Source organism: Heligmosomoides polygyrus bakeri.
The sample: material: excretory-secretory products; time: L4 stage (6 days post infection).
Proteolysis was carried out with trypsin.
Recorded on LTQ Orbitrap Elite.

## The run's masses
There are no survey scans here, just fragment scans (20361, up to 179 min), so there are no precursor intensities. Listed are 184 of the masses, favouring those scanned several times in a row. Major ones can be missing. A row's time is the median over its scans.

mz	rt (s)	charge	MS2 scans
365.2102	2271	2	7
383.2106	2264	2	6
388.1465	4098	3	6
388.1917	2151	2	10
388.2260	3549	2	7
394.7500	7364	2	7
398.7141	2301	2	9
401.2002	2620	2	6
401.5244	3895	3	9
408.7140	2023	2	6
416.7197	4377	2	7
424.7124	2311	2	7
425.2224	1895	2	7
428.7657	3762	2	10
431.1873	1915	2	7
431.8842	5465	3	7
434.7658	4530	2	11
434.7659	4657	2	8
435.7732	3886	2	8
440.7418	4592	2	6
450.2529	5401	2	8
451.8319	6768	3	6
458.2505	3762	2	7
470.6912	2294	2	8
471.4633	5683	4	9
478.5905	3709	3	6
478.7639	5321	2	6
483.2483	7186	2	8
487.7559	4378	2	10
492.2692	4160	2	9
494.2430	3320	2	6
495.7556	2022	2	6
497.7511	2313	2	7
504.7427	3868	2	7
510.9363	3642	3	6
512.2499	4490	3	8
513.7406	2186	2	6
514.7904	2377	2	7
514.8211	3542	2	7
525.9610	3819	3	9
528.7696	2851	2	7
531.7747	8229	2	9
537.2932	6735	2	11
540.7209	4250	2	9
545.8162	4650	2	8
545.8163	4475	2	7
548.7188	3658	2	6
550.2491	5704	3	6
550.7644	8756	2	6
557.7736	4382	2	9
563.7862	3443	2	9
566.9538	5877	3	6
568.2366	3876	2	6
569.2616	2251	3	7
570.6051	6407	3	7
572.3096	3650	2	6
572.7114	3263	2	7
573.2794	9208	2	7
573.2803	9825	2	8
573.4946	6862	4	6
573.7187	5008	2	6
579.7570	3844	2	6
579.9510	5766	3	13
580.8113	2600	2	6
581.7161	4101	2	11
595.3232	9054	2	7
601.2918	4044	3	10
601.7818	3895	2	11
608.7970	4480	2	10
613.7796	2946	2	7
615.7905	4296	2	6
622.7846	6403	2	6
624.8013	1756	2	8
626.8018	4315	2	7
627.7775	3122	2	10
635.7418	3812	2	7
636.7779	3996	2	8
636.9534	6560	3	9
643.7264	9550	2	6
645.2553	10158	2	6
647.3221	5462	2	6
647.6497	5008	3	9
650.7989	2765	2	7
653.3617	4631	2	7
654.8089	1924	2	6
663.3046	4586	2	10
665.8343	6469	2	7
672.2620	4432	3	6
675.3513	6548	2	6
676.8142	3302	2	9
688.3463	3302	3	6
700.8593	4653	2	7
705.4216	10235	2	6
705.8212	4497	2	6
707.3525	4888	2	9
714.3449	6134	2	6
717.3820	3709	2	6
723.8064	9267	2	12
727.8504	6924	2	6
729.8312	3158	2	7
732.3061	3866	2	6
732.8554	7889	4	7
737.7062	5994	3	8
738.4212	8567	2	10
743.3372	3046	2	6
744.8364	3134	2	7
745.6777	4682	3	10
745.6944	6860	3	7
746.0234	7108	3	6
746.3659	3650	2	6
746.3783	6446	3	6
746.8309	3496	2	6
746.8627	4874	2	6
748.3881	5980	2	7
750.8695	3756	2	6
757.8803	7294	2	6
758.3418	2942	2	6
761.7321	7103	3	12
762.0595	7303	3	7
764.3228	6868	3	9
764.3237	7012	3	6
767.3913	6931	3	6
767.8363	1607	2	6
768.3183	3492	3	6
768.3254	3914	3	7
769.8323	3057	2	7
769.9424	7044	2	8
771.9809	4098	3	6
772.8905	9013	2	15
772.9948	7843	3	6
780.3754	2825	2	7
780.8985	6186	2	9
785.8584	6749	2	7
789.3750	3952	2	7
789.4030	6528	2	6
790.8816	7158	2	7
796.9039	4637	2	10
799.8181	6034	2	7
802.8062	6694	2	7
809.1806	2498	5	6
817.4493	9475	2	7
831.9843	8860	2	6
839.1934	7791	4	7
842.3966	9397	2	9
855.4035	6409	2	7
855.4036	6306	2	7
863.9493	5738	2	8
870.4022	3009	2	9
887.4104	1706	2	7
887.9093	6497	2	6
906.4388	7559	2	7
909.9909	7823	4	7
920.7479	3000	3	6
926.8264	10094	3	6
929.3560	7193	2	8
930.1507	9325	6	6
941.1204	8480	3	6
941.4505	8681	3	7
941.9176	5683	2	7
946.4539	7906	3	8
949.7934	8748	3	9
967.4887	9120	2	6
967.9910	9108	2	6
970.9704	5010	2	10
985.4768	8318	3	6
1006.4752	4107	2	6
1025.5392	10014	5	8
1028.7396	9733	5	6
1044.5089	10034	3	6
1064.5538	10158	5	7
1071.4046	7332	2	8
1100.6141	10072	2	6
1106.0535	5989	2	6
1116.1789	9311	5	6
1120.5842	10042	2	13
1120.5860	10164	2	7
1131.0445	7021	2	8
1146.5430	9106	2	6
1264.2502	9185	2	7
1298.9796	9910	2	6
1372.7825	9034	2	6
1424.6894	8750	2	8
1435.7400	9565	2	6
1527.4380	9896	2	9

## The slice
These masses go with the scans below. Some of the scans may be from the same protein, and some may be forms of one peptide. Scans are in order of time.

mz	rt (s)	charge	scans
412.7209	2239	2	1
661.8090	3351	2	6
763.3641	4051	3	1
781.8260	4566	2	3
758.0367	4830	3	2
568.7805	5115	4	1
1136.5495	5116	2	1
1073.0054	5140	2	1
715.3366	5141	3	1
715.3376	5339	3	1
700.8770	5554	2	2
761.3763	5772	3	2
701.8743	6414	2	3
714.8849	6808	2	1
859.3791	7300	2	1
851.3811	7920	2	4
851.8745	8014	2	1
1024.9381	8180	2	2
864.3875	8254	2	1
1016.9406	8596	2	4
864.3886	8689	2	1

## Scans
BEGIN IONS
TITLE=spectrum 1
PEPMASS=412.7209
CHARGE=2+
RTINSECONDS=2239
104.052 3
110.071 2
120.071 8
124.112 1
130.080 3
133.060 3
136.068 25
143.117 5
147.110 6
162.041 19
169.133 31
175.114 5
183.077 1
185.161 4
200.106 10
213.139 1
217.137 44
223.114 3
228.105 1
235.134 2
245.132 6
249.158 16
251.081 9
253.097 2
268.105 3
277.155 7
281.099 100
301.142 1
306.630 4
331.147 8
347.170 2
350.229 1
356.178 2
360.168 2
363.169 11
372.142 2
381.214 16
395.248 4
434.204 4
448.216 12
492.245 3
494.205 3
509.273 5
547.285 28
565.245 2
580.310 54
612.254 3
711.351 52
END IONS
Proposed sequence: IMAQYAK, 0.95
From: a variant or close relative of Venom allergen/ancylostoma secreted protein-like 7 isoform 3 (G4XWX6)
Assigned peaks:
104.052: immonium M
217.137: a2
245.132: b2
331.147: int MAQ
356.178: y6++
363.169: int AQY
381.214: y3
434.204: int AQYA
492.245: y4-NH3
494.205: int MAQY
509.273: y4
580.310: y5
711.351: y6

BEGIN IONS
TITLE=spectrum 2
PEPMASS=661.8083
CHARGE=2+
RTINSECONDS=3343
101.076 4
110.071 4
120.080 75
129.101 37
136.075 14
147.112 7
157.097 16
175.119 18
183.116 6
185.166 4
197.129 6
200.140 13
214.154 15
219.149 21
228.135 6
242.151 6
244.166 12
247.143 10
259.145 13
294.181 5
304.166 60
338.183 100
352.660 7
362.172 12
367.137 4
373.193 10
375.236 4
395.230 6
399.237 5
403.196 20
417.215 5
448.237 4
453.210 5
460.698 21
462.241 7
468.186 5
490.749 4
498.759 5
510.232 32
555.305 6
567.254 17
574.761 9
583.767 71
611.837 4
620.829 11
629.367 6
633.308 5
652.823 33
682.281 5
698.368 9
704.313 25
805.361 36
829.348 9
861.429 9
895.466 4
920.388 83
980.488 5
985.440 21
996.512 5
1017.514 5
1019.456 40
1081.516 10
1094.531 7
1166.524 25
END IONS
Proposed sequence: GVFVDTHNDYR, 0.99
From: a variant or close relative of Venom allergen/ancylostoma secreted protein-like 7 isoform 3 (G4XWX6)
Assigned peaks:
110.071: immonium H
120.080: immonium F
129.101: a2
136.075: immonium Y
157.097: b2
175.119: y1
219.149: int VF-CO
247.143: int VF
304.166: b3
338.183: y2
352.660: y5++
362.172: int FVD
367.137: int HND
453.210: y3
460.698: y7++
468.186: int DTHN
510.232: y8++
567.254: y4
574.761: b10++
583.767: y9++
704.313: y5
805.361: y6
920.388: y7
985.440: b9
1019.456: y8
1166.524: y9

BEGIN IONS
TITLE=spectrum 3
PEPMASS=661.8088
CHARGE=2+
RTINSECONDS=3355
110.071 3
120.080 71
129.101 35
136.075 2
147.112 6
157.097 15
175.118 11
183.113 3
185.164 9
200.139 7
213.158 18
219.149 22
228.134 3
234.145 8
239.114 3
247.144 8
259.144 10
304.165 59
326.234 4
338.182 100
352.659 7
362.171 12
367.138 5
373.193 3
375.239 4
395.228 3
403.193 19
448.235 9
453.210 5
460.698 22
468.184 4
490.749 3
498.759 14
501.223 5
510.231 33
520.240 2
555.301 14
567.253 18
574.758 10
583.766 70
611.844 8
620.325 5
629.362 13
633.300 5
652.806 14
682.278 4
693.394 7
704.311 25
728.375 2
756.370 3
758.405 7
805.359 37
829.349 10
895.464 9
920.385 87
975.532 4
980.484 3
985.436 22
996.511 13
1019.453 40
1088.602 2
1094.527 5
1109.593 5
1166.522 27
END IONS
Same precursor as scan 2 and at about the same time. Shared peaks include that scan's y5++, y6, y7, y7++, y8, y8++, y9 and y9++.
Proposed sequence: GVFVDTHNDYR, 0.99
From: a variant or close relative of Venom allergen/ancylostoma secreted protein-like 7 isoform 3 (G4XWX6)
Assigned peaks:
110.071: immonium H
120.080: immonium F
129.101: a2
136.075: immonium Y
157.097: b2
175.118: y1
219.149: int VF-CO
239.114: int TH
247.144: int VF
304.165: b3
338.182: y2
352.659: y5++
362.171: int FVD
367.138: int HND
453.210: y3
460.698: y7++
468.184: int DTHN
501.223: y8-H2O++
510.231: y8++
567.253: y4
574.758: b10++
583.766: y9++
633.300: y10++
652.806: parent-H2O++
704.311: y5
728.375: a7
756.370: b7
805.359: y6
920.385: y7
985.436: b9
1019.453: y8
1166.522: y9

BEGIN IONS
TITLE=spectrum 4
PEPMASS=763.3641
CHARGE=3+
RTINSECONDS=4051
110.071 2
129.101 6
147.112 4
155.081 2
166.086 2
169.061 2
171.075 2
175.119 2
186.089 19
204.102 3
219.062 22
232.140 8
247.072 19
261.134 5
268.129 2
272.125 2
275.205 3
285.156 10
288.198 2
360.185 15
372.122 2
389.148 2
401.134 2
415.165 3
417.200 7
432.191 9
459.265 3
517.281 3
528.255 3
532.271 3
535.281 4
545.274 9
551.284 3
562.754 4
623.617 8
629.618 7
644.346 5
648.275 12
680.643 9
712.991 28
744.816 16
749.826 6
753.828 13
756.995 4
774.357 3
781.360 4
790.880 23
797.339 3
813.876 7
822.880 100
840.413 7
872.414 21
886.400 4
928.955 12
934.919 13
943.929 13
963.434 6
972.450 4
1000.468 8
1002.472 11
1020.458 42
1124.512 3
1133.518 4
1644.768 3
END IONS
Proposed sequence: ANVM(+15.99)LVPM(+15.99)DATITHDDDAAKK, 0.90
From: a variant or close relative of Venom allergen/ancylostoma secreted protein-like 7 isoform 3 (G4XWX6)
Assigned peaks:
110.071: immonium H
129.101: y1-H2O
147.112: y1
169.061: b2-NH3
186.089: b2
268.129: b3-NH3
275.205: y2
285.156: b3
415.165: b4-NH3
432.191: b4
459.265: int VM(+15.99)LV
517.281: a5
545.274: b5
644.346: b6
774.357: y14++
790.880: y15-CH4SO++
813.876: y15-H2O++
822.880: y15++
840.413: y16-CH4SO++
872.414: y16++
928.955: y17++
1000.468: y9
1002.472: y18++
1644.768: y15

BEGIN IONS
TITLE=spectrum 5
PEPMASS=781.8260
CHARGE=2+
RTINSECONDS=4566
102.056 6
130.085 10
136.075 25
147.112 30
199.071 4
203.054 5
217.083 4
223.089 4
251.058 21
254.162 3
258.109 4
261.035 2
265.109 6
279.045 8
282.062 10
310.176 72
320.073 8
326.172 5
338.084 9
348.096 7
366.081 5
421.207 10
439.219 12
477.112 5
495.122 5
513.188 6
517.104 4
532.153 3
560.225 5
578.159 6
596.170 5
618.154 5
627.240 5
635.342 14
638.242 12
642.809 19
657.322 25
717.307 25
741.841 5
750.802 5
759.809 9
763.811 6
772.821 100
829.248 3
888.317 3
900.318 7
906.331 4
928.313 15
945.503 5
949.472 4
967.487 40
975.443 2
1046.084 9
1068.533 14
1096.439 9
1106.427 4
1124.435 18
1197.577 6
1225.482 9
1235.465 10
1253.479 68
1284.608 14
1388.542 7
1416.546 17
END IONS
Proposed sequence: EC(+45.99)SETPNVPVEYK, carrying a sodium ion in place of a proton (+21.982 Da) at an undetermined site, 0.90
From: a variant or close relative of Venom allergen/ancylostoma secreted protein-like 7 isoform 3 (G4XWX6)
Assigned peaks:
102.056: a1
130.085: y1-NH3
136.075: immonium Y
147.112: y1
261.035: b2-H2O
279.045: b2
310.176: y2
326.172: int PVE
338.084: a3
366.081: b3
421.207: y3-H2O
439.219: y3
517.104: b4
618.154: b5
635.342: y5
642.809: y11++
717.307: y12++
772.821: parent-H2O++
829.248: b7
900.318: a8
928.313: b8
945.503: y8
1096.439: a10
1106.427: b10-H2O
1124.435: b10
1197.577: y10
1225.482: a11
1235.465: b11-H2O
1253.479: b11
1284.608: y11
1388.542: a12
1416.546: b12

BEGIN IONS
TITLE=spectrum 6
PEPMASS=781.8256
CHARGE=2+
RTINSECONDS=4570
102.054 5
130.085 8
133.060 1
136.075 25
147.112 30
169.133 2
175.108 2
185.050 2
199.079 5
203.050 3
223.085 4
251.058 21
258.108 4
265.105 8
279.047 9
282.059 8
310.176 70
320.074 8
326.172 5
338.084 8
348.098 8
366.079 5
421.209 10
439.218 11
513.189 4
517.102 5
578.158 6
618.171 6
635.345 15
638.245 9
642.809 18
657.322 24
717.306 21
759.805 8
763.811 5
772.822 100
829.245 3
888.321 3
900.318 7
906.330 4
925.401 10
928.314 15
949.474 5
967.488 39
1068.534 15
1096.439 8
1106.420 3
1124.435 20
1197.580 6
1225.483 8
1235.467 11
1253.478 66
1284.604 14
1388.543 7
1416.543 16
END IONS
Same precursor as scan 5 and at about the same time. Shared peaks include scan 5's y1, y2, y3, y5, y10, y11, y11++ and y12++.
Proposed sequence: EC(+45.99)SETPNVPVEYK and a sodium ion in place of a proton (+21.982 Da), position not fixed by the fragments, 0.90
From: a variant or close relative of Venom allergen/ancylostoma secreted protein-like 7 isoform 3 (G4XWX6)
Assigned peaks:
102.054: a1
130.085: y1-NH3
136.075: immonium Y
147.112: y1
279.047: b2
310.176: y2
326.172: int PVE
338.084: a3
366.079: b3
421.209: y3-H2O
439.218: y3
517.102: b4
635.345: y5
642.809: y11++
717.306: y12++
772.822: parent-H2O++
829.245: b7
900.318: a8
928.314: b8
1096.439: a10
1106.420: b10-H2O
1124.435: b10
1197.580: y10
1225.483: a11
1235.467: b11-H2O
1253.478: b11
1284.604: y11
1388.543: a12
1416.543: b12

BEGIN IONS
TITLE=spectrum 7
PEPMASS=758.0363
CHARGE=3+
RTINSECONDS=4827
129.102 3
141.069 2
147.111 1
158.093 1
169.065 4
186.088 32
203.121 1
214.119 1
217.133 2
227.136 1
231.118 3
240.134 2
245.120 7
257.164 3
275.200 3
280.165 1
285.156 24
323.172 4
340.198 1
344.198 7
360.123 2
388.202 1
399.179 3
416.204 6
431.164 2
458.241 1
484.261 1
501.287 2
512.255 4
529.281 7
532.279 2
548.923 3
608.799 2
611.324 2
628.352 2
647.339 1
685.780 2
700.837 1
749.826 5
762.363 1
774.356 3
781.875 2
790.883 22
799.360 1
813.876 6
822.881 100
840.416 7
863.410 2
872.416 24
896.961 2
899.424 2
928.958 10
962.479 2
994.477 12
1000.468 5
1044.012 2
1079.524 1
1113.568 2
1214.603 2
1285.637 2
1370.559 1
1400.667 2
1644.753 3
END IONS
Compared with scan 4, the neutral mass is about 15.98 Da lighter. Shared peaks include scan 4's b3, y1, y9, y14++, y15, y15++, y16++ and y17++. Moved by the same mass, divided by the ion's charge: scan 4's b5 to 529.281, b6 to 628.352, y18++ to 994.477.
Proposed sequence: ANVMLVPM(+15.99)DATITHDDDAAKK, 0.99
From: a variant or close relative of Venom allergen/ancylostoma secreted protein-like 7 isoform 3 (G4XWX6)
Assigned peaks:
129.102: y1-H2O
147.111: y1
158.093: a2
186.088: b2
203.121: int VM-CO
214.119: int NV
231.118: int VM
257.164: a3
285.156: b3
344.198: int VML
360.123: int PM(+15.99)D
458.241: int NVML
501.287: a5
512.255: b5-NH3
529.281: b5
611.324: b6-NH3
628.352: b6
647.339: y6
700.837: y13++
762.363: y7
774.356: y14++
790.883: y15-CH4SO++
813.876: y15-H2O++
822.881: y15++
840.416: y16-CH4SO++
863.410: y16-H2O++
872.416: y16++
896.961: y17-CH4SO++
899.424: y8
928.958: y17++
962.479: y18-CH4SO++
994.477: y18++
1000.468: y9
1044.012: y19++
1214.603: y11
1285.637: y12
1400.667: y13
1644.753: y15

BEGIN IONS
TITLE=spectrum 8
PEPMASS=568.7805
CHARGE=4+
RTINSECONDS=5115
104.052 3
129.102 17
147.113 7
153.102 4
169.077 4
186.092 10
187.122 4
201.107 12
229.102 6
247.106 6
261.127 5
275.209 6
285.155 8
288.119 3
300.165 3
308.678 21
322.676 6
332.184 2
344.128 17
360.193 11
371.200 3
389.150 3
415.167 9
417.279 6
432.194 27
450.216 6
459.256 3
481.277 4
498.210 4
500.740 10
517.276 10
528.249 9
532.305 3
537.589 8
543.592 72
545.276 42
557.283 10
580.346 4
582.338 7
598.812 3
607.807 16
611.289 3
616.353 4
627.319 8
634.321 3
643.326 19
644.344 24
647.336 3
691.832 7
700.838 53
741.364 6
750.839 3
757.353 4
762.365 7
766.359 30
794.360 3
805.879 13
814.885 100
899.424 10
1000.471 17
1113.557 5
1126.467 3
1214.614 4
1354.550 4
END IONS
The same neutral mass as scan 7, at another charge, but 5 min later. A modification may sit on another residue here, which would move the fragments between the two sites. Shared peaks include that scan's b3, y1, y6, y7, y8, y9, y11 and y13++.
Proposed sequence: ANVM(+15.99)LVPMDATITHDDDAAKK, 0.99
From: a variant or close relative of Venom allergen/ancylostoma secreted protein-like 7 isoform 3 (G4XWX6)
Assigned peaks:
104.052: immonium M
129.102: y1-H2O
147.113: y1
201.107: int PM-CO
229.102: int PM
261.127: int M(+15.99)L
275.209: y2
285.155: b3
288.119: int DAT
344.128: int PMD
360.193: int VM(+15.99)L
415.167: b4-NH3
417.279: y4
432.194: b4
450.216: y8++
481.277: b5-CH4SO
500.740: y9++
528.249: b5-NH3
532.305: y5
543.592: y15+++
545.276: b5
557.283: y10++
580.346: b6-CH4SO
607.807: y11++
616.353: a6
627.319: b6-NH3
634.321: y12-H2O++
643.326: y12++
644.344: b6
647.336: y6
691.832: y13-H2O++
700.838: y13++
757.353: y14-H2O++
762.365: y7
766.359: y14++
805.879: y15-H2O++
814.885: y15++
899.424: y8
1000.471: y9
1113.557: y10
1214.614: y11

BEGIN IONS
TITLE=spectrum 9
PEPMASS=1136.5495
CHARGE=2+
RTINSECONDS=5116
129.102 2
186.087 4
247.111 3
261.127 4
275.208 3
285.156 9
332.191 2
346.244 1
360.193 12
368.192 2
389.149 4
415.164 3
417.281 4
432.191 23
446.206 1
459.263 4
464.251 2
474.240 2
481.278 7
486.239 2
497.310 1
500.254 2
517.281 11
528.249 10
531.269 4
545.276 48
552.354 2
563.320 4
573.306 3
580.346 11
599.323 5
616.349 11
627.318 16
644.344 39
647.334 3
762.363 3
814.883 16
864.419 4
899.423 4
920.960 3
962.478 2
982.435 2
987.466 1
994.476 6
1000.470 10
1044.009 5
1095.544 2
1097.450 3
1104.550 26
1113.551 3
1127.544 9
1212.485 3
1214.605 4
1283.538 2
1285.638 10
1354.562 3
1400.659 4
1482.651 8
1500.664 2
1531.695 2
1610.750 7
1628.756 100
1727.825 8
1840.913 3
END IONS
The same neutral mass as scan 7, in a different charge state, but 5 min later. A modification may sit on another residue here, which would move the fragments between the two sites. The peaks in common include that scan's y7, y8, y9, y11, y12, y13, y18++ and y19++.
Proposed sequence: ANVM(+15.99)LVPMDATITHDDDAAKK, 0.99
From: a variant or close relative of Venom allergen/ancylostoma secreted protein-like 7 isoform 3 (G4XWX6)
Assigned peaks:
129.102: y1-H2O
186.087: b2
247.111: int VM(+15.99)
261.127: int M(+15.99)L
275.208: y2
285.156: b3
346.244: y3
360.193: int VM(+15.99)L
368.192: b4-CH4SO
415.164: b4-NH3
417.281: y4
432.191: b4
459.263: int VM(+15.99)LV
474.240: int NVM(+15.99)L
481.278: b5-CH4SO
517.281: a5
528.249: b5-NH3
545.276: b5
580.346: b6-CH4SO
616.349: a6
627.318: b6-NH3
644.344: b6
647.334: y6
762.363: y7
814.883: y15++
864.419: y16++
899.423: y8
920.960: y17++
962.478: y18-CH4SO++
987.466: b9
994.476: y18++
1000.470: y9
1044.009: y19++
1095.544: y10-H2O
1104.550: parent-CH4SO++
1113.551: y10
1127.544: parent-H2O++
1214.605: y11
1285.638: y12
1400.659: y13
1531.695: y14
1610.750: y15-H2O
1628.756: y15
1727.825: y16
1840.913: y17

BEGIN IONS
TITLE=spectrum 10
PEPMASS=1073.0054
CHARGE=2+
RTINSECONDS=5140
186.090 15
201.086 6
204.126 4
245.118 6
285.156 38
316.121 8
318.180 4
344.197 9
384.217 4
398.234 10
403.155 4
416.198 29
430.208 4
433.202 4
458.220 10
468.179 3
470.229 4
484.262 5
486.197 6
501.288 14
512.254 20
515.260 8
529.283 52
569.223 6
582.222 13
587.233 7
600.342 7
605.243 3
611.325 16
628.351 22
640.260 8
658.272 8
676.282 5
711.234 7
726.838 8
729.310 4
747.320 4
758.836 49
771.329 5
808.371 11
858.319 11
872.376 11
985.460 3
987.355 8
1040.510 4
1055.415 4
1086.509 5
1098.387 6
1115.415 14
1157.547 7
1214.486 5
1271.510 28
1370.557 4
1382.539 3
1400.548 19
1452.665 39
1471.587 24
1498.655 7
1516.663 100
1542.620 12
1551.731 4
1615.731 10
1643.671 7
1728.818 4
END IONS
Proposed sequence: ANVMLVPM(+15.99)DATITHDDDAAK as its M+1 isotope, 0.85 or ANVMLVP(+15.99)MDATITHDDDAAK as its M+1 isotope, 0.15
Too few site-determining ions to place the modification firmly.
From: a variant or close relative of Venom allergen/ancylostoma secreted protein-like 7 isoform 3 (G4XWX6)
Assigned peaks for the first candidate:
186.090: b2
285.156: b3
416.198: b4
501.288: a5
512.254: b5-NH3
529.283: b5
611.325: b6-NH3
628.351: b6
726.838: y14-CH4SO++
758.836: y14++
771.329: y7
808.371: y15++
872.376: y8
985.460: y9
1040.510: parent-CH4SO++
1086.509: y10
1157.547: y11
1452.665: y14-CH4SO
1498.655: y14-H2O
1516.663: y14
1551.731: y15-CH4SO
1615.731: y15
1728.818: y16

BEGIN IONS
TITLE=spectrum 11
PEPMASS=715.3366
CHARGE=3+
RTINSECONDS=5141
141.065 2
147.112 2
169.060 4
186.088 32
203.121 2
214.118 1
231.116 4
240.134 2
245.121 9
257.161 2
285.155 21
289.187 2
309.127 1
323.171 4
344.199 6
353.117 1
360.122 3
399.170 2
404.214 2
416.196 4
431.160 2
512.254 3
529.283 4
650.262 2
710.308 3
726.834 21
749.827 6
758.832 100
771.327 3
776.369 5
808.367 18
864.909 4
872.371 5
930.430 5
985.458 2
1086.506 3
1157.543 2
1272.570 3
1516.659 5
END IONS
Relative to scan 9, the neutral mass is about 128.10 Da lighter. Shared peaks include that scan's b2 and b3. Shifted by that mass: scan 9's y2 to 147.112 (y1 here), y4 to 289.187 (y3 here), y8 to 771.327 (y7 here), y9 to 872.371 (y8 here), y10 to 985.458 (y9 here).
Proposed sequence: ANVMLVPM(+15.99)DATITHDDDAAK, 0.99
From: a variant or close relative of Venom allergen/ancylostoma secreted protein-like 7 isoform 3 (G4XWX6)
Assigned peaks:
147.112: y1
169.060: b2-NH3
186.088: b2
203.121: int VM-CO
214.118: int NV
231.116: int VM
257.161: a3
285.155: b3
289.187: y3
309.127: y6-NH3++
344.199: int VML
360.122: int PM(+15.99)D
399.170: b4-NH3
404.214: y4
416.196: b4
431.160: int PM(+15.99)DA
512.254: b5-NH3
529.283: b5
710.308: y13++
726.834: y14-CH4SO++
749.827: y14-H2O++
758.832: y14++
771.327: y7
776.369: y15-CH4SO++
808.367: y15++
864.909: y16++
872.371: y8
930.430: y17++
985.458: y9
1086.506: y10
1157.543: y11
1272.570: y12
1516.659: y14

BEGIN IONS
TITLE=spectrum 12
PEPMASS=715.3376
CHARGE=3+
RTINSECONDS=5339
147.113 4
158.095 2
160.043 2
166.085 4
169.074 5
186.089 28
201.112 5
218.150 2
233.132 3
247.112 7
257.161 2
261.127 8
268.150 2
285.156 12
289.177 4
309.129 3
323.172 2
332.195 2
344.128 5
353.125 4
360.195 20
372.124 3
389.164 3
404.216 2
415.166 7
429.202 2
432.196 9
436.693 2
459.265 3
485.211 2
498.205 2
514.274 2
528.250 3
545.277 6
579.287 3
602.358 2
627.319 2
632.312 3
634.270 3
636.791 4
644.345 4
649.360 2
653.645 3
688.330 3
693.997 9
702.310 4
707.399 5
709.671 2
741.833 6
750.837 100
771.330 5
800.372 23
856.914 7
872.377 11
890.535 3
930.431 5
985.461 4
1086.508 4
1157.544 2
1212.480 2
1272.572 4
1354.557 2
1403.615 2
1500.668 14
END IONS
Same precursor as scan 11, but 3 min later. A modification may sit on another residue here, which would move the fragments between the two sites. Recurring here: scan 11's y4, y7, y8, y9, y10, y11, y12 and y17++.
Proposed sequence: ANVM(+15.99)LVPMDATITHDDDAAK, 0.99
From: a variant or close relative of Venom allergen/ancylostoma secreted protein-like 7 isoform 3 (G4XWX6)
Assigned peaks:
147.113: y1
158.095: a2
186.089: b2
218.150: y2
233.132: int M(+15.99)L-CO
247.112: int VM(+15.99)
257.161: a3
261.127: int M(+15.99)L
285.156: b3
309.129: y6-NH3++
344.128: int PMD
360.195: int VM(+15.99)L
404.216: y4
415.166: b4-NH3
432.196: b4
436.693: y8++
459.265: int VM(+15.99)LV
528.250: b5-NH3
545.277: b5
627.319: b6-NH3
634.270: y6
636.791: y12++
644.345: b6
653.645: y18+++
702.310: y13++
709.671: parent-NH3+++
741.833: y14-H2O++
750.837: y14++
771.330: y7
800.372: y15++
856.914: y16++
872.377: y8
930.431: y17++
985.461: y9
1086.508: y10
1157.544: y11
1272.572: y12
1403.615: y13
1500.668: y14

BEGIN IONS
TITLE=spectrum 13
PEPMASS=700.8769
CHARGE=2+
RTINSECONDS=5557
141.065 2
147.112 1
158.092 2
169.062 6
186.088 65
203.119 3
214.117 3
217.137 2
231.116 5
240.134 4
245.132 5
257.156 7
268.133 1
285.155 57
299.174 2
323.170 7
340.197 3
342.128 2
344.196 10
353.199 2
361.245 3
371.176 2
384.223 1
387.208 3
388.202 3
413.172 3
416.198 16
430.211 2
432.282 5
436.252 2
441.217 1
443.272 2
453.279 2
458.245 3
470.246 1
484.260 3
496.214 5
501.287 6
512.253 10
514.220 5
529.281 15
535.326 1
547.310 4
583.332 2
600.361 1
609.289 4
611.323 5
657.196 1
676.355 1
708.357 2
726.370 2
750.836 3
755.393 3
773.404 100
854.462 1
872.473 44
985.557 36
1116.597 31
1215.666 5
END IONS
Proposed sequence: ANVMLVPEDATIK, 0.99
From: a variant or close relative of Venom allergen/ancylostoma secreted protein-like 7 isoform 3 (G4XWX6)
Assigned peaks:
147.112: y1
158.092: a2
169.062: b2-NH3
186.088: b2
214.117: int NV
217.137: int ML-CO
231.116: int VM
245.132: int ML
268.133: b3-NH3
285.155: b3
342.128: int PED
361.245: y3
387.208: y7++
388.202: a4
416.198: b4
432.282: y4
443.272: int VMLV
458.245: int NVML
501.287: a5
512.253: b5-NH3
529.281: b5
547.310: y5
611.323: b6-NH3
676.355: y6
755.393: y7-H2O
773.404: y7
854.462: y8-H2O
872.473: y8
985.557: y9
1116.597: y10
1215.666: y11

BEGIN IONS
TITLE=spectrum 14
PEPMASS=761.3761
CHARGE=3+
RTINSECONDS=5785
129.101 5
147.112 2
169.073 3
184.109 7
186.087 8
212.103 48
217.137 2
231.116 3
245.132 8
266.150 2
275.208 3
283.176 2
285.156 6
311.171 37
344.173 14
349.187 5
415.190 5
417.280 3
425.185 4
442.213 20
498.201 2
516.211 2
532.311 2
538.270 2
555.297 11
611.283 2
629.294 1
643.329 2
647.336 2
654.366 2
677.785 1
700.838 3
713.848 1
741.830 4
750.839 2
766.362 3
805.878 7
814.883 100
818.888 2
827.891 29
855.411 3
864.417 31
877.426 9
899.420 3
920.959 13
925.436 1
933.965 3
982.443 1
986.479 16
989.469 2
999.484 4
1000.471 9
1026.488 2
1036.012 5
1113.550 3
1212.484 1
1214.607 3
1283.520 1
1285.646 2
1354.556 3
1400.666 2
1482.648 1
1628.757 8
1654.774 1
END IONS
Compared with scan 4, this peptide measures about 5.96 Da lighter. Recurring here: scan 4's y1, y2 and y9.
Proposed sequence: (+26.02)-ANVMLVPMDATITHDDDAAKK, 0.80 or another sequence or form, 0.20
From: a variant or close relative of Venom allergen/ancylostoma secreted protein-like 7 isoform 3 (G4XWX6), if the peptide is right
Assigned peaks:
129.101: y1-H2O
147.112: y1
184.109: a2
212.103: b2
217.137: int ML-CO
231.116: int VM
245.132: int ML
275.208: y2
283.176: a3
311.171: b3
417.280: y4
425.185: b4-NH3
442.213: b4
516.211: int PMDAT
532.311: y5
538.270: b5-NH3
555.297: b5
629.294: int PMDATI
643.329: y12++
647.336: y6
654.366: b6
700.838: y13++
766.362: y14++
805.878: y15-H2O++
814.883: y15++
855.411: y16-H2O++
864.417: y16++
899.420: y8
920.959: y17++
986.479: y18++
1000.471: y9
1036.012: y19++
1113.550: y10
1214.607: y11
1285.646: y12
1400.666: y13
1628.757: y15

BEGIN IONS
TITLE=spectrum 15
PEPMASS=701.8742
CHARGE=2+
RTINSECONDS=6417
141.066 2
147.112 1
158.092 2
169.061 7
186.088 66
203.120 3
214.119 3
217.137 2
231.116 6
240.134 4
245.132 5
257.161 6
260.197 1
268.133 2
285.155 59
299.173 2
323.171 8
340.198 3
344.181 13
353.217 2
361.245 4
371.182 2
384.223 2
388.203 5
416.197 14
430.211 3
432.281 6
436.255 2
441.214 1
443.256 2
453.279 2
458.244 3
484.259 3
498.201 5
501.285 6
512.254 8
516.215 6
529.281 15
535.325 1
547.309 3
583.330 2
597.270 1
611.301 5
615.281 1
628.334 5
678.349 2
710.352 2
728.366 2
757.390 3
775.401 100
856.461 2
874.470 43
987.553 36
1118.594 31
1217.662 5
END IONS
Proposed sequence: ANVMLVPMDATIK, 0.99
From: a variant or close relative of Venom allergen/ancylostoma secreted protein-like 7 isoform 3 (G4XWX6)
Assigned peaks:
147.112: y1
158.092: a2
169.061: b2-NH3
186.088: b2
203.120: int VM-CO
214.119: int NV
217.137: int ML-CO
231.116: int VM
245.132: int ML
257.161: a3
260.197: y2
285.155: b3
361.245: y3
388.203: y7++
416.197: b4
432.281: y4
458.244: int NVML
501.285: a5
512.254: b5-NH3
516.215: int PMDAT
529.281: b5
547.309: y5
678.349: y6
757.390: y7-H2O
775.401: y7
856.461: y8-H2O
874.470: y8
987.553: y9
1118.594: y10
1217.662: y11

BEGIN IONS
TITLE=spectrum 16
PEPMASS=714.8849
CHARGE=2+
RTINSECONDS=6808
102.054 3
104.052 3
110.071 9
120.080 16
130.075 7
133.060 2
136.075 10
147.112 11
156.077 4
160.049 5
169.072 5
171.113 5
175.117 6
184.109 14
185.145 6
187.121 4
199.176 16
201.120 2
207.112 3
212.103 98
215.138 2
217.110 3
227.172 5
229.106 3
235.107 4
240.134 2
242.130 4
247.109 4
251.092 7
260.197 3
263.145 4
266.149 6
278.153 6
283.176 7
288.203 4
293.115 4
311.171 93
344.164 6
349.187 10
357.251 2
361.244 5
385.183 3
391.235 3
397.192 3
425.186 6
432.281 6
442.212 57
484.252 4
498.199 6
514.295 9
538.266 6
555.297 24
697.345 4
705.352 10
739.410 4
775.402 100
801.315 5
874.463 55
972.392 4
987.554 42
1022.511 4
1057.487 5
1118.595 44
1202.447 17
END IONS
Relative to scan 15, the neutral mass is about 26.02 Da heavier. The peaks in common include that scan's y1, y2, y3, y4, y7, y8, y9 and y10. Shifted by that mass: that scan's b2 to 212.103, b3 to 311.171, b4 to 442.212, b5 to 555.297.
Proposed sequence: (+26.02)-ANVMLVPMDATIK, 0.90
From: a variant or close relative of Venom allergen/ancylostoma secreted protein-like 7 isoform 3 (G4XWX6)
Assigned peaks:
104.052: immonium M
147.112: y1
184.109: a2
212.103: b2
215.138: int TI
260.197: y2
283.176: a3
311.171: b3
361.244: y3
425.186: b4-NH3
432.281: y4
442.212: b4
538.266: b5-NH3
555.297: b5
775.402: y7
874.463: y8
987.554: y9
1118.595: y10

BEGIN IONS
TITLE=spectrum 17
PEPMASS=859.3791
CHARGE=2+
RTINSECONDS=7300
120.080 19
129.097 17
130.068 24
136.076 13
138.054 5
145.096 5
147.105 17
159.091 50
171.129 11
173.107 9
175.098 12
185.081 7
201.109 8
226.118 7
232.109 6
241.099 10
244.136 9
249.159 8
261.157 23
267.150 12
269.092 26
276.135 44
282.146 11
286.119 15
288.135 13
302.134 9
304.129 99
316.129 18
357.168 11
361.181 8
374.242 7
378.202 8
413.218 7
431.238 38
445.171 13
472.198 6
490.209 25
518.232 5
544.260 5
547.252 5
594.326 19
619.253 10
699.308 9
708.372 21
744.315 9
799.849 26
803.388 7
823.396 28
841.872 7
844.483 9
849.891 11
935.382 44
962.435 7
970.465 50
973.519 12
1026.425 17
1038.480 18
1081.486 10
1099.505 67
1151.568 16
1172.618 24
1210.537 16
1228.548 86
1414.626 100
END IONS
Proposed sequence: TW(+15.99)WEEFDNYGLNK, 0.75 or another sequence or form, 0.25
From: a variant or close relative of Venom allergen/ancylostoma secreted protein-like 7 isoform 3 (G4XWX6), if the peptide is right
Assigned peaks:
120.080: immonium F
136.076: immonium Y
159.091: immonium W
261.157: y2
276.135: a2
286.119: b2-H2O
288.135: int WE-CO
304.129: b2
316.129: int WE
374.242: y3
445.171: int WEE
472.198: b3-H2O
490.209: b3
594.326: y5
619.253: b4
699.308: y11-NH3++
708.372: y6
799.849: y12-H2O++
823.396: y7
970.465: y8
1081.486: y9-H2O
1099.505: y9
1210.537: y10-H2O
1228.548: y10
1414.626: y11

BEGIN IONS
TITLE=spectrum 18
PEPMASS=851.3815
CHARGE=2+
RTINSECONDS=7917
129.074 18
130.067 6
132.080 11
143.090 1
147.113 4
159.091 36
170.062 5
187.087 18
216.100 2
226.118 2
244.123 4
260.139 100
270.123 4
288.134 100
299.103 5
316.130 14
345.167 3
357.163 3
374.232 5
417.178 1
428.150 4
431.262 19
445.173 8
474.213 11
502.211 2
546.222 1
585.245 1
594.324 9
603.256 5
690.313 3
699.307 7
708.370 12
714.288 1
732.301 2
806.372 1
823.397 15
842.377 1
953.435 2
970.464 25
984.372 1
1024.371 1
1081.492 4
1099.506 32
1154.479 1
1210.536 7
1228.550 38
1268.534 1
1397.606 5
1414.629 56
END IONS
Proposed sequence: TWWEEFDNYGLNK, 0.99
From: a variant or close relative of Venom allergen/ancylostoma secreted protein-like 7 isoform 3 (G4XWX6)
Assigned peaks:
147.113: y1
159.091: immonium W
260.139: a2
270.123: b2-H2O
288.134: b2
316.130: int WE
431.262: y4
445.173: int WEE
474.213: b3
502.211: int WWE
585.245: b4-H2O
594.324: y5
603.256: b4
699.307: y11-NH3++
708.370: y6
714.288: b5-H2O
732.301: b5
806.372: y7-NH3
823.397: y7
842.377: parent-H2O++
953.435: y8-NH3
970.464: y8
1081.492: y9-H2O
1099.506: y9
1210.536: y10-H2O
1228.550: y10
1397.606: y11-NH3
1414.629: y11

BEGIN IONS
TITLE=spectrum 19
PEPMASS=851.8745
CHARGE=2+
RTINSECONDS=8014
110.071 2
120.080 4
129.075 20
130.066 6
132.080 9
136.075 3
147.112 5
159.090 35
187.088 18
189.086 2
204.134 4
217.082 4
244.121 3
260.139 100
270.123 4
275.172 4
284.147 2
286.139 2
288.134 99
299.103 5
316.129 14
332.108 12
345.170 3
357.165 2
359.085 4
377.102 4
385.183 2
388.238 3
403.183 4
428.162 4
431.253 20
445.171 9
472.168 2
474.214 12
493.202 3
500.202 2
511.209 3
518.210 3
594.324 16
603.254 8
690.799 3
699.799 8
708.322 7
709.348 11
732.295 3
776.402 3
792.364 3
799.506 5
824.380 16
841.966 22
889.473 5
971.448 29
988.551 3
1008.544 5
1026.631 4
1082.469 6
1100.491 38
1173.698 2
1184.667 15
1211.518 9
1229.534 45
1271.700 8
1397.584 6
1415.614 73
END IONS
Relative to scan 18, the neutral mass is about 0.99 Da heavier. The peaks in common include scan 18's b2, b3, b4, b5, y1 and y5. Moved by the same mass: that scan's y6 to 709.348, y7 to 824.380, y8 to 971.448, y9 to 1100.491, y10 to 1229.534.
Proposed sequence: TWWEEFDN(+0.98)YGLNK, 0.99
From: a variant or close relative of Venom allergen/ancylostoma secreted protein-like 7 isoform 3 (G4XWX6)
Assigned peaks:
120.080: immonium F
136.075: immonium Y
147.112: y1
159.090: immonium W
260.139: a2
270.123: b2-H2O
288.134: b2
316.129: int WE
445.171: int WEE
474.214: b3
594.324: y5
603.254: b4
699.799: y11-NH3++
709.348: y6
732.295: b5
824.380: y7
971.448: y8
1082.469: y9-H2O
1100.491: y9
1211.518: y10-H2O
1229.534: y10
1397.584: y11-H2O
1415.614: y11

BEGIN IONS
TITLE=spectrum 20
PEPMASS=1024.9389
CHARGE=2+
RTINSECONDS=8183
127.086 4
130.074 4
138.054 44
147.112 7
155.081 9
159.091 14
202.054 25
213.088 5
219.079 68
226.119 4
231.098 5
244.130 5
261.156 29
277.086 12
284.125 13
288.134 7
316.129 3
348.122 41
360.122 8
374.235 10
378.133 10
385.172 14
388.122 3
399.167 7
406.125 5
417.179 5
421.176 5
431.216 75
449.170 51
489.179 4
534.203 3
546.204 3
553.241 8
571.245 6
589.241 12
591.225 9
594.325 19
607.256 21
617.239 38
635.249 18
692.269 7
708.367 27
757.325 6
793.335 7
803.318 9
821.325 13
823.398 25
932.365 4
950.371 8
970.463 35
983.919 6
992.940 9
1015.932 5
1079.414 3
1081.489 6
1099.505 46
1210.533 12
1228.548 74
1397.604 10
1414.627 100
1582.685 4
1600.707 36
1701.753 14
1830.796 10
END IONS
Against scan 18, this peptide measures about 347.11 Da heavier. Shared peaks include that scan's y1, y5, y6, y7, y8, y9, y10 and y11. Moved by the same mass: scan 18's b2 to 635.249 (b5 here), b3 to 821.325 (b6 here), b4 to 950.371 (b7 here), b5 to 1079.414 (b8 here).
Proposed sequence: AM(+15.99)ETWWEEFDNYGLNK, 0.99
From: a variant or close relative of Venom allergen/ancylostoma secreted protein-like 7 isoform 3 (G4XWX6)
Assigned peaks:
147.112: y1
155.081: b2-CH4SO
159.091: immonium W
213.088: int ET-H2O
219.079: b2
231.098: int ET
244.130: y2-NH3
261.156: y2
277.086: int M(+15.99)E
284.125: b3-CH4SO
288.134: int TW
316.129: int WE
348.122: b3
360.122: int M(+15.99)ET-H2O
378.133: int M(+15.99)ET
385.172: b4-CH4SO
399.167: int ETW-H2O
417.179: int ETW
421.176: a4
449.170: b4
594.325: y5
607.256: a5
617.239: b5-H2O
635.249: b5
708.367: y6
757.325: b6-CH4SO
793.335: a6
803.318: b6-H2O
821.325: b6
823.398: y7
932.365: b7-H2O
950.371: b7
970.463: y8
992.940: parent-CH4SO++
1015.932: parent-H2O++
1079.414: b8
1081.489: y9-H2O
1099.505: y9
1210.533: y10-H2O
1228.548: y10
1397.604: y11-NH3
1414.627: y11
1582.685: y12-H2O
1600.707: y12
1701.753: y13
1830.796: y14

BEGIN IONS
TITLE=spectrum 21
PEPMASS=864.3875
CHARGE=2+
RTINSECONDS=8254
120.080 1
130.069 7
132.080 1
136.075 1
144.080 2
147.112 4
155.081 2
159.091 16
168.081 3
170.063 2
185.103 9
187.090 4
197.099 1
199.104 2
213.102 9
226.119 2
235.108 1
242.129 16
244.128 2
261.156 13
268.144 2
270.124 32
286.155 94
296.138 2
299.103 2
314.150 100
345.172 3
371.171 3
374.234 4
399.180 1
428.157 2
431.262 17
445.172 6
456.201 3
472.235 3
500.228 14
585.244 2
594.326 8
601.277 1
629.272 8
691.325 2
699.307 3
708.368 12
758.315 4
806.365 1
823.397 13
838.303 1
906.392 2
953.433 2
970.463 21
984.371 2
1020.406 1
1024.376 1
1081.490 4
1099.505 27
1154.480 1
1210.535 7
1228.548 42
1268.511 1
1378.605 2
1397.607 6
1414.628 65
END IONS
Relative to scan 18, this peptide measures about 26.01 Da heavier. Shared peaks include that scan's y4, y5, y6, y7, y8, y9, y10 and y11. Shifted by that mass: scan 18's b2 to 314.150, b3 to 500.228, b4 to 629.272, b5 to 758.315.
Proposed sequence: (+26.02)-TWWEEFDNYGLNK, 0.85 or another sequence or form, 0.15
From: a variant or close relative of Venom allergen/ancylostoma secreted protein-like 7 isoform 3 (G4XWX6)
Assigned peaks:
120.080: immonium F
136.075: immonium Y
147.112: y1
159.091: immonium W
244.128: y2-NH3
261.156: y2
286.155: a2
296.138: b2-H2O
314.150: b2
431.262: y4
445.172: int WEE
472.235: a3
500.228: b3
594.326: y5
601.277: a4
629.272: b4
699.307: y11-NH3++
708.368: y6
758.315: b5
806.365: y7-NH3
823.397: y7
953.433: y8-NH3
970.463: y8
1020.406: b7
1081.490: y9-H2O
1099.505: y9
1210.535: y10-H2O
1228.548: y10
1397.607: y11-NH3
1414.628: y11

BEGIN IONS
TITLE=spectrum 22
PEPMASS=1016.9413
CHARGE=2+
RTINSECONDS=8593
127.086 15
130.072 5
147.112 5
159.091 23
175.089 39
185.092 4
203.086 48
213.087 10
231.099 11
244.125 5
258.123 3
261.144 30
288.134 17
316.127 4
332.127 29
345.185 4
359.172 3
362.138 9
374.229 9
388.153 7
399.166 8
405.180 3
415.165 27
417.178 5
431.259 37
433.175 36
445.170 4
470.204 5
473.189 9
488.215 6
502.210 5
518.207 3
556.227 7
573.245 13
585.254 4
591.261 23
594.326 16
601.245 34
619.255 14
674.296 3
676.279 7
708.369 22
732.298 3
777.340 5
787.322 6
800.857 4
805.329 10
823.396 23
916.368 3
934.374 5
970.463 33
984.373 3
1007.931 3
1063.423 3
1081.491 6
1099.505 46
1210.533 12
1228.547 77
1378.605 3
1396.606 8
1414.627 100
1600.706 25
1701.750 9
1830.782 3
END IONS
Relative to scan 20, the neutral mass is about 16.00 Da lighter. Shared peaks include that scan's y7, y8, y9, y10, y11, y12, y13 and y14. Moved by the same mass: that scan's b2 to 203.086, b3 to 332.127, b4 to 433.175, b5 to 619.255, b6 to 805.329.
Proposed sequence: AMETWWEEFDNYGLNK, 0.99
From: a variant or close relative of Venom allergen/ancylostoma secreted protein-like 7 isoform 3 (G4XWX6)
Assigned peaks:
147.112: y1
159.091: immonium W
175.089: a2
203.086: b2
213.087: int ET-H2O
231.099: int ET
244.125: y2-NH3
288.134: int TW
316.127: int WE
332.127: b3
362.138: int MET
399.166: int ETW-H2O
405.180: a4
415.165: b4-H2O
417.178: int ETW
431.259: y4
433.175: b4
445.170: int WEE
502.210: int WWE
591.261: a5
594.326: y5
601.245: b5-H2O
619.255: b5
708.369: y6
777.340: a6
787.322: b6-H2O
800.857: y12++
805.329: b6
823.396: y7
916.368: b7-H2O
934.374: b7
970.463: y8
1007.931: parent-H2O++
1063.423: b8
1081.491: y9-H2O
1099.505: y9
1210.533: y10-H2O
1228.547: y10
1396.606: y11-H2O
1414.627: y11
1600.706: y12
1701.750: y13
1830.782: y14

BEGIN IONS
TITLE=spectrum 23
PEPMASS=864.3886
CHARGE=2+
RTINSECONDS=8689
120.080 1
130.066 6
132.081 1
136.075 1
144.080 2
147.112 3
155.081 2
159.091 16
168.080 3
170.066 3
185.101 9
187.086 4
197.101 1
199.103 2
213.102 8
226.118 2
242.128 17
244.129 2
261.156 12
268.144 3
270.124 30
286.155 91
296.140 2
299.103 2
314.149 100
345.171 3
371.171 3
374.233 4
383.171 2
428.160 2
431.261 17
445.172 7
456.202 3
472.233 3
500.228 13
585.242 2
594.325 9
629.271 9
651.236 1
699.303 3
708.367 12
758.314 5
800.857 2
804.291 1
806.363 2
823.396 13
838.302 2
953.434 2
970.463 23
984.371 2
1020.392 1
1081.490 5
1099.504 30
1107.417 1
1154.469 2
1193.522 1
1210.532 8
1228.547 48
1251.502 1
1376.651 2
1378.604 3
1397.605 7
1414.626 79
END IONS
The same precursor as scan 21, but 7 min later. Shared peaks include that scan's y4, y5, y6, y7, y8, y9, y10 and y11.
Proposed sequence: (+26.02)-TWWEEFDNYGLNK, 0.85 or another sequence or form, 0.15
From: a variant or close relative of Venom allergen/ancylostoma secreted protein-like 7 isoform 3 (G4XWX6)
Assigned peaks:
120.080: immonium F
136.075: immonium Y
147.112: y1
159.091: immonium W
244.129: y2-NH3
261.156: y2
286.155: a2
296.140: b2-H2O
314.149: b2
431.261: y4
445.172: int WEE
472.233: a3
500.228: b3
594.325: y5
629.271: b4
699.303: y11-NH3++
708.367: y6
758.314: b5
800.857: y12++
806.363: y7-NH3
823.396: y7
953.434: y8-NH3
970.463: y8
1081.490: y9-H2O
1099.504: y9
1210.532: y10-H2O
1228.547: y10
1397.605: y11-NH3
1414.626: y11

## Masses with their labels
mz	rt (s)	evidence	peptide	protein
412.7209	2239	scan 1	IMAQYAK	a variant or close relative of Venom allergen/ancylostoma secreted protein-like 7 isoform 3 (G4XWX6)
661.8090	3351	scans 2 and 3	GVFVDTHNDYR	a variant or close relative of Venom allergen/ancylostoma secreted protein-like 7 isoform 3 (G4XWX6)
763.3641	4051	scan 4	ANVM(+15.99)LVPM(+15.99)DATITHDDDAAKK	a variant or close relative of Venom allergen/ancylostoma secreted protein-like 7 isoform 3 (G4XWX6)
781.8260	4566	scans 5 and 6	EC(+45.99)SETPNVPVEYK plus a sodium ion in place of a proton (+21.982 Da), site not determined	a variant or close relative of Venom allergen/ancylostoma secreted protein-like 7 isoform 3 (G4XWX6)
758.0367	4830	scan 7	ANVMLVPM(+15.99)DATITHDDDAAKK	a variant or close relative of Venom allergen/ancylostoma secreted protein-like 7 isoform 3 (G4XWX6)
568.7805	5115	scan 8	ANVM(+15.99)LVPMDATITHDDDAAKK	a variant or close relative of Venom allergen/ancylostoma secreted protein-like 7 isoform 3 (G4XWX6)
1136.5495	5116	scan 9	ANVM(+15.99)LVPMDATITHDDDAAKK	a variant or close relative of Venom allergen/ancylostoma secreted protein-like 7 isoform 3 (G4XWX6)
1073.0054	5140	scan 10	ANVMLVPM(+15.99)DATITHDDDAAK as its M+1 isotope (site uncertain)	a variant or close relative of Venom allergen/ancylostoma secreted protein-like 7 isoform 3 (G4XWX6)
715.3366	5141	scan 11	ANVMLVPM(+15.99)DATITHDDDAAK	a variant or close relative of Venom allergen/ancylostoma secreted protein-like 7 isoform 3 (G4XWX6)
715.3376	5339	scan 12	ANVM(+15.99)LVPMDATITHDDDAAK	a variant or close relative of Venom allergen/ancylostoma secreted protein-like 7 isoform 3 (G4XWX6)
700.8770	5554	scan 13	ANVMLVPEDATIK	a variant or close relative of Venom allergen/ancylostoma secreted protein-like 7 isoform 3 (G4XWX6)
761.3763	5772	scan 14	(+26.02)-ANVMLVPMDATITHDDDAAKK (uncertain)	a variant or close relative of Venom allergen/ancylostoma secreted protein-like 7 isoform 3 (G4XWX6), if the peptide is right
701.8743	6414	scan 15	ANVMLVPMDATIK	a variant or close relative of Venom allergen/ancylostoma secreted protein-like 7 isoform 3 (G4XWX6)
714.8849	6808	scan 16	(+26.02)-ANVMLVPMDATIK	a variant or close relative of Venom allergen/ancylostoma secreted protein-like 7 isoform 3 (G4XWX6)
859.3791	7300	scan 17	TW(+15.99)WEEFDNYGLNK (uncertain)	a variant or close relative of Venom allergen/ancylostoma secreted protein-like 7 isoform 3 (G4XWX6), if the peptide is right
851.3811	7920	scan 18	TWWEEFDNYGLNK	a variant or close relative of Venom allergen/ancylostoma secreted protein-like 7 isoform 3 (G4XWX6)
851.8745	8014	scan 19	TWWEEFDN(+0.98)YGLNK	a variant or close relative of Venom allergen/ancylostoma secreted protein-like 7 isoform 3 (G4XWX6)
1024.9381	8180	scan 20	AM(+15.99)ETWWEEFDNYGLNK	a variant or close relative of Venom allergen/ancylostoma secreted protein-like 7 isoform 3 (G4XWX6)
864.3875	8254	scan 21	(+26.02)-TWWEEFDNYGLNK	a variant or close relative of Venom allergen/ancylostoma secreted protein-like 7 isoform 3 (G4XWX6)
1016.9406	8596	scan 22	AMETWWEEFDNYGLNK	a variant or close relative of Venom allergen/ancylostoma secreted protein-like 7 isoform 3 (G4XWX6)
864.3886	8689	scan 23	(+26.02)-TWWEEFDNYGLNK	a variant or close relative of Venom allergen/ancylostoma secreted protein-like 7 isoform 3 (G4XWX6)

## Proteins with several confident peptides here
- Scans 1, 2, 3, 4, 5, 6, 7, 8, 9, 10, 11, 12, 13, 15, 16, 18, 19, 20, 21, 22 and 23: 9 peptides of Venom allergen/ancylostoma secreted protein-like 7 isoform 3 (G4XWX6) or of its close relatives. Scans 14 and 17 may belong here too.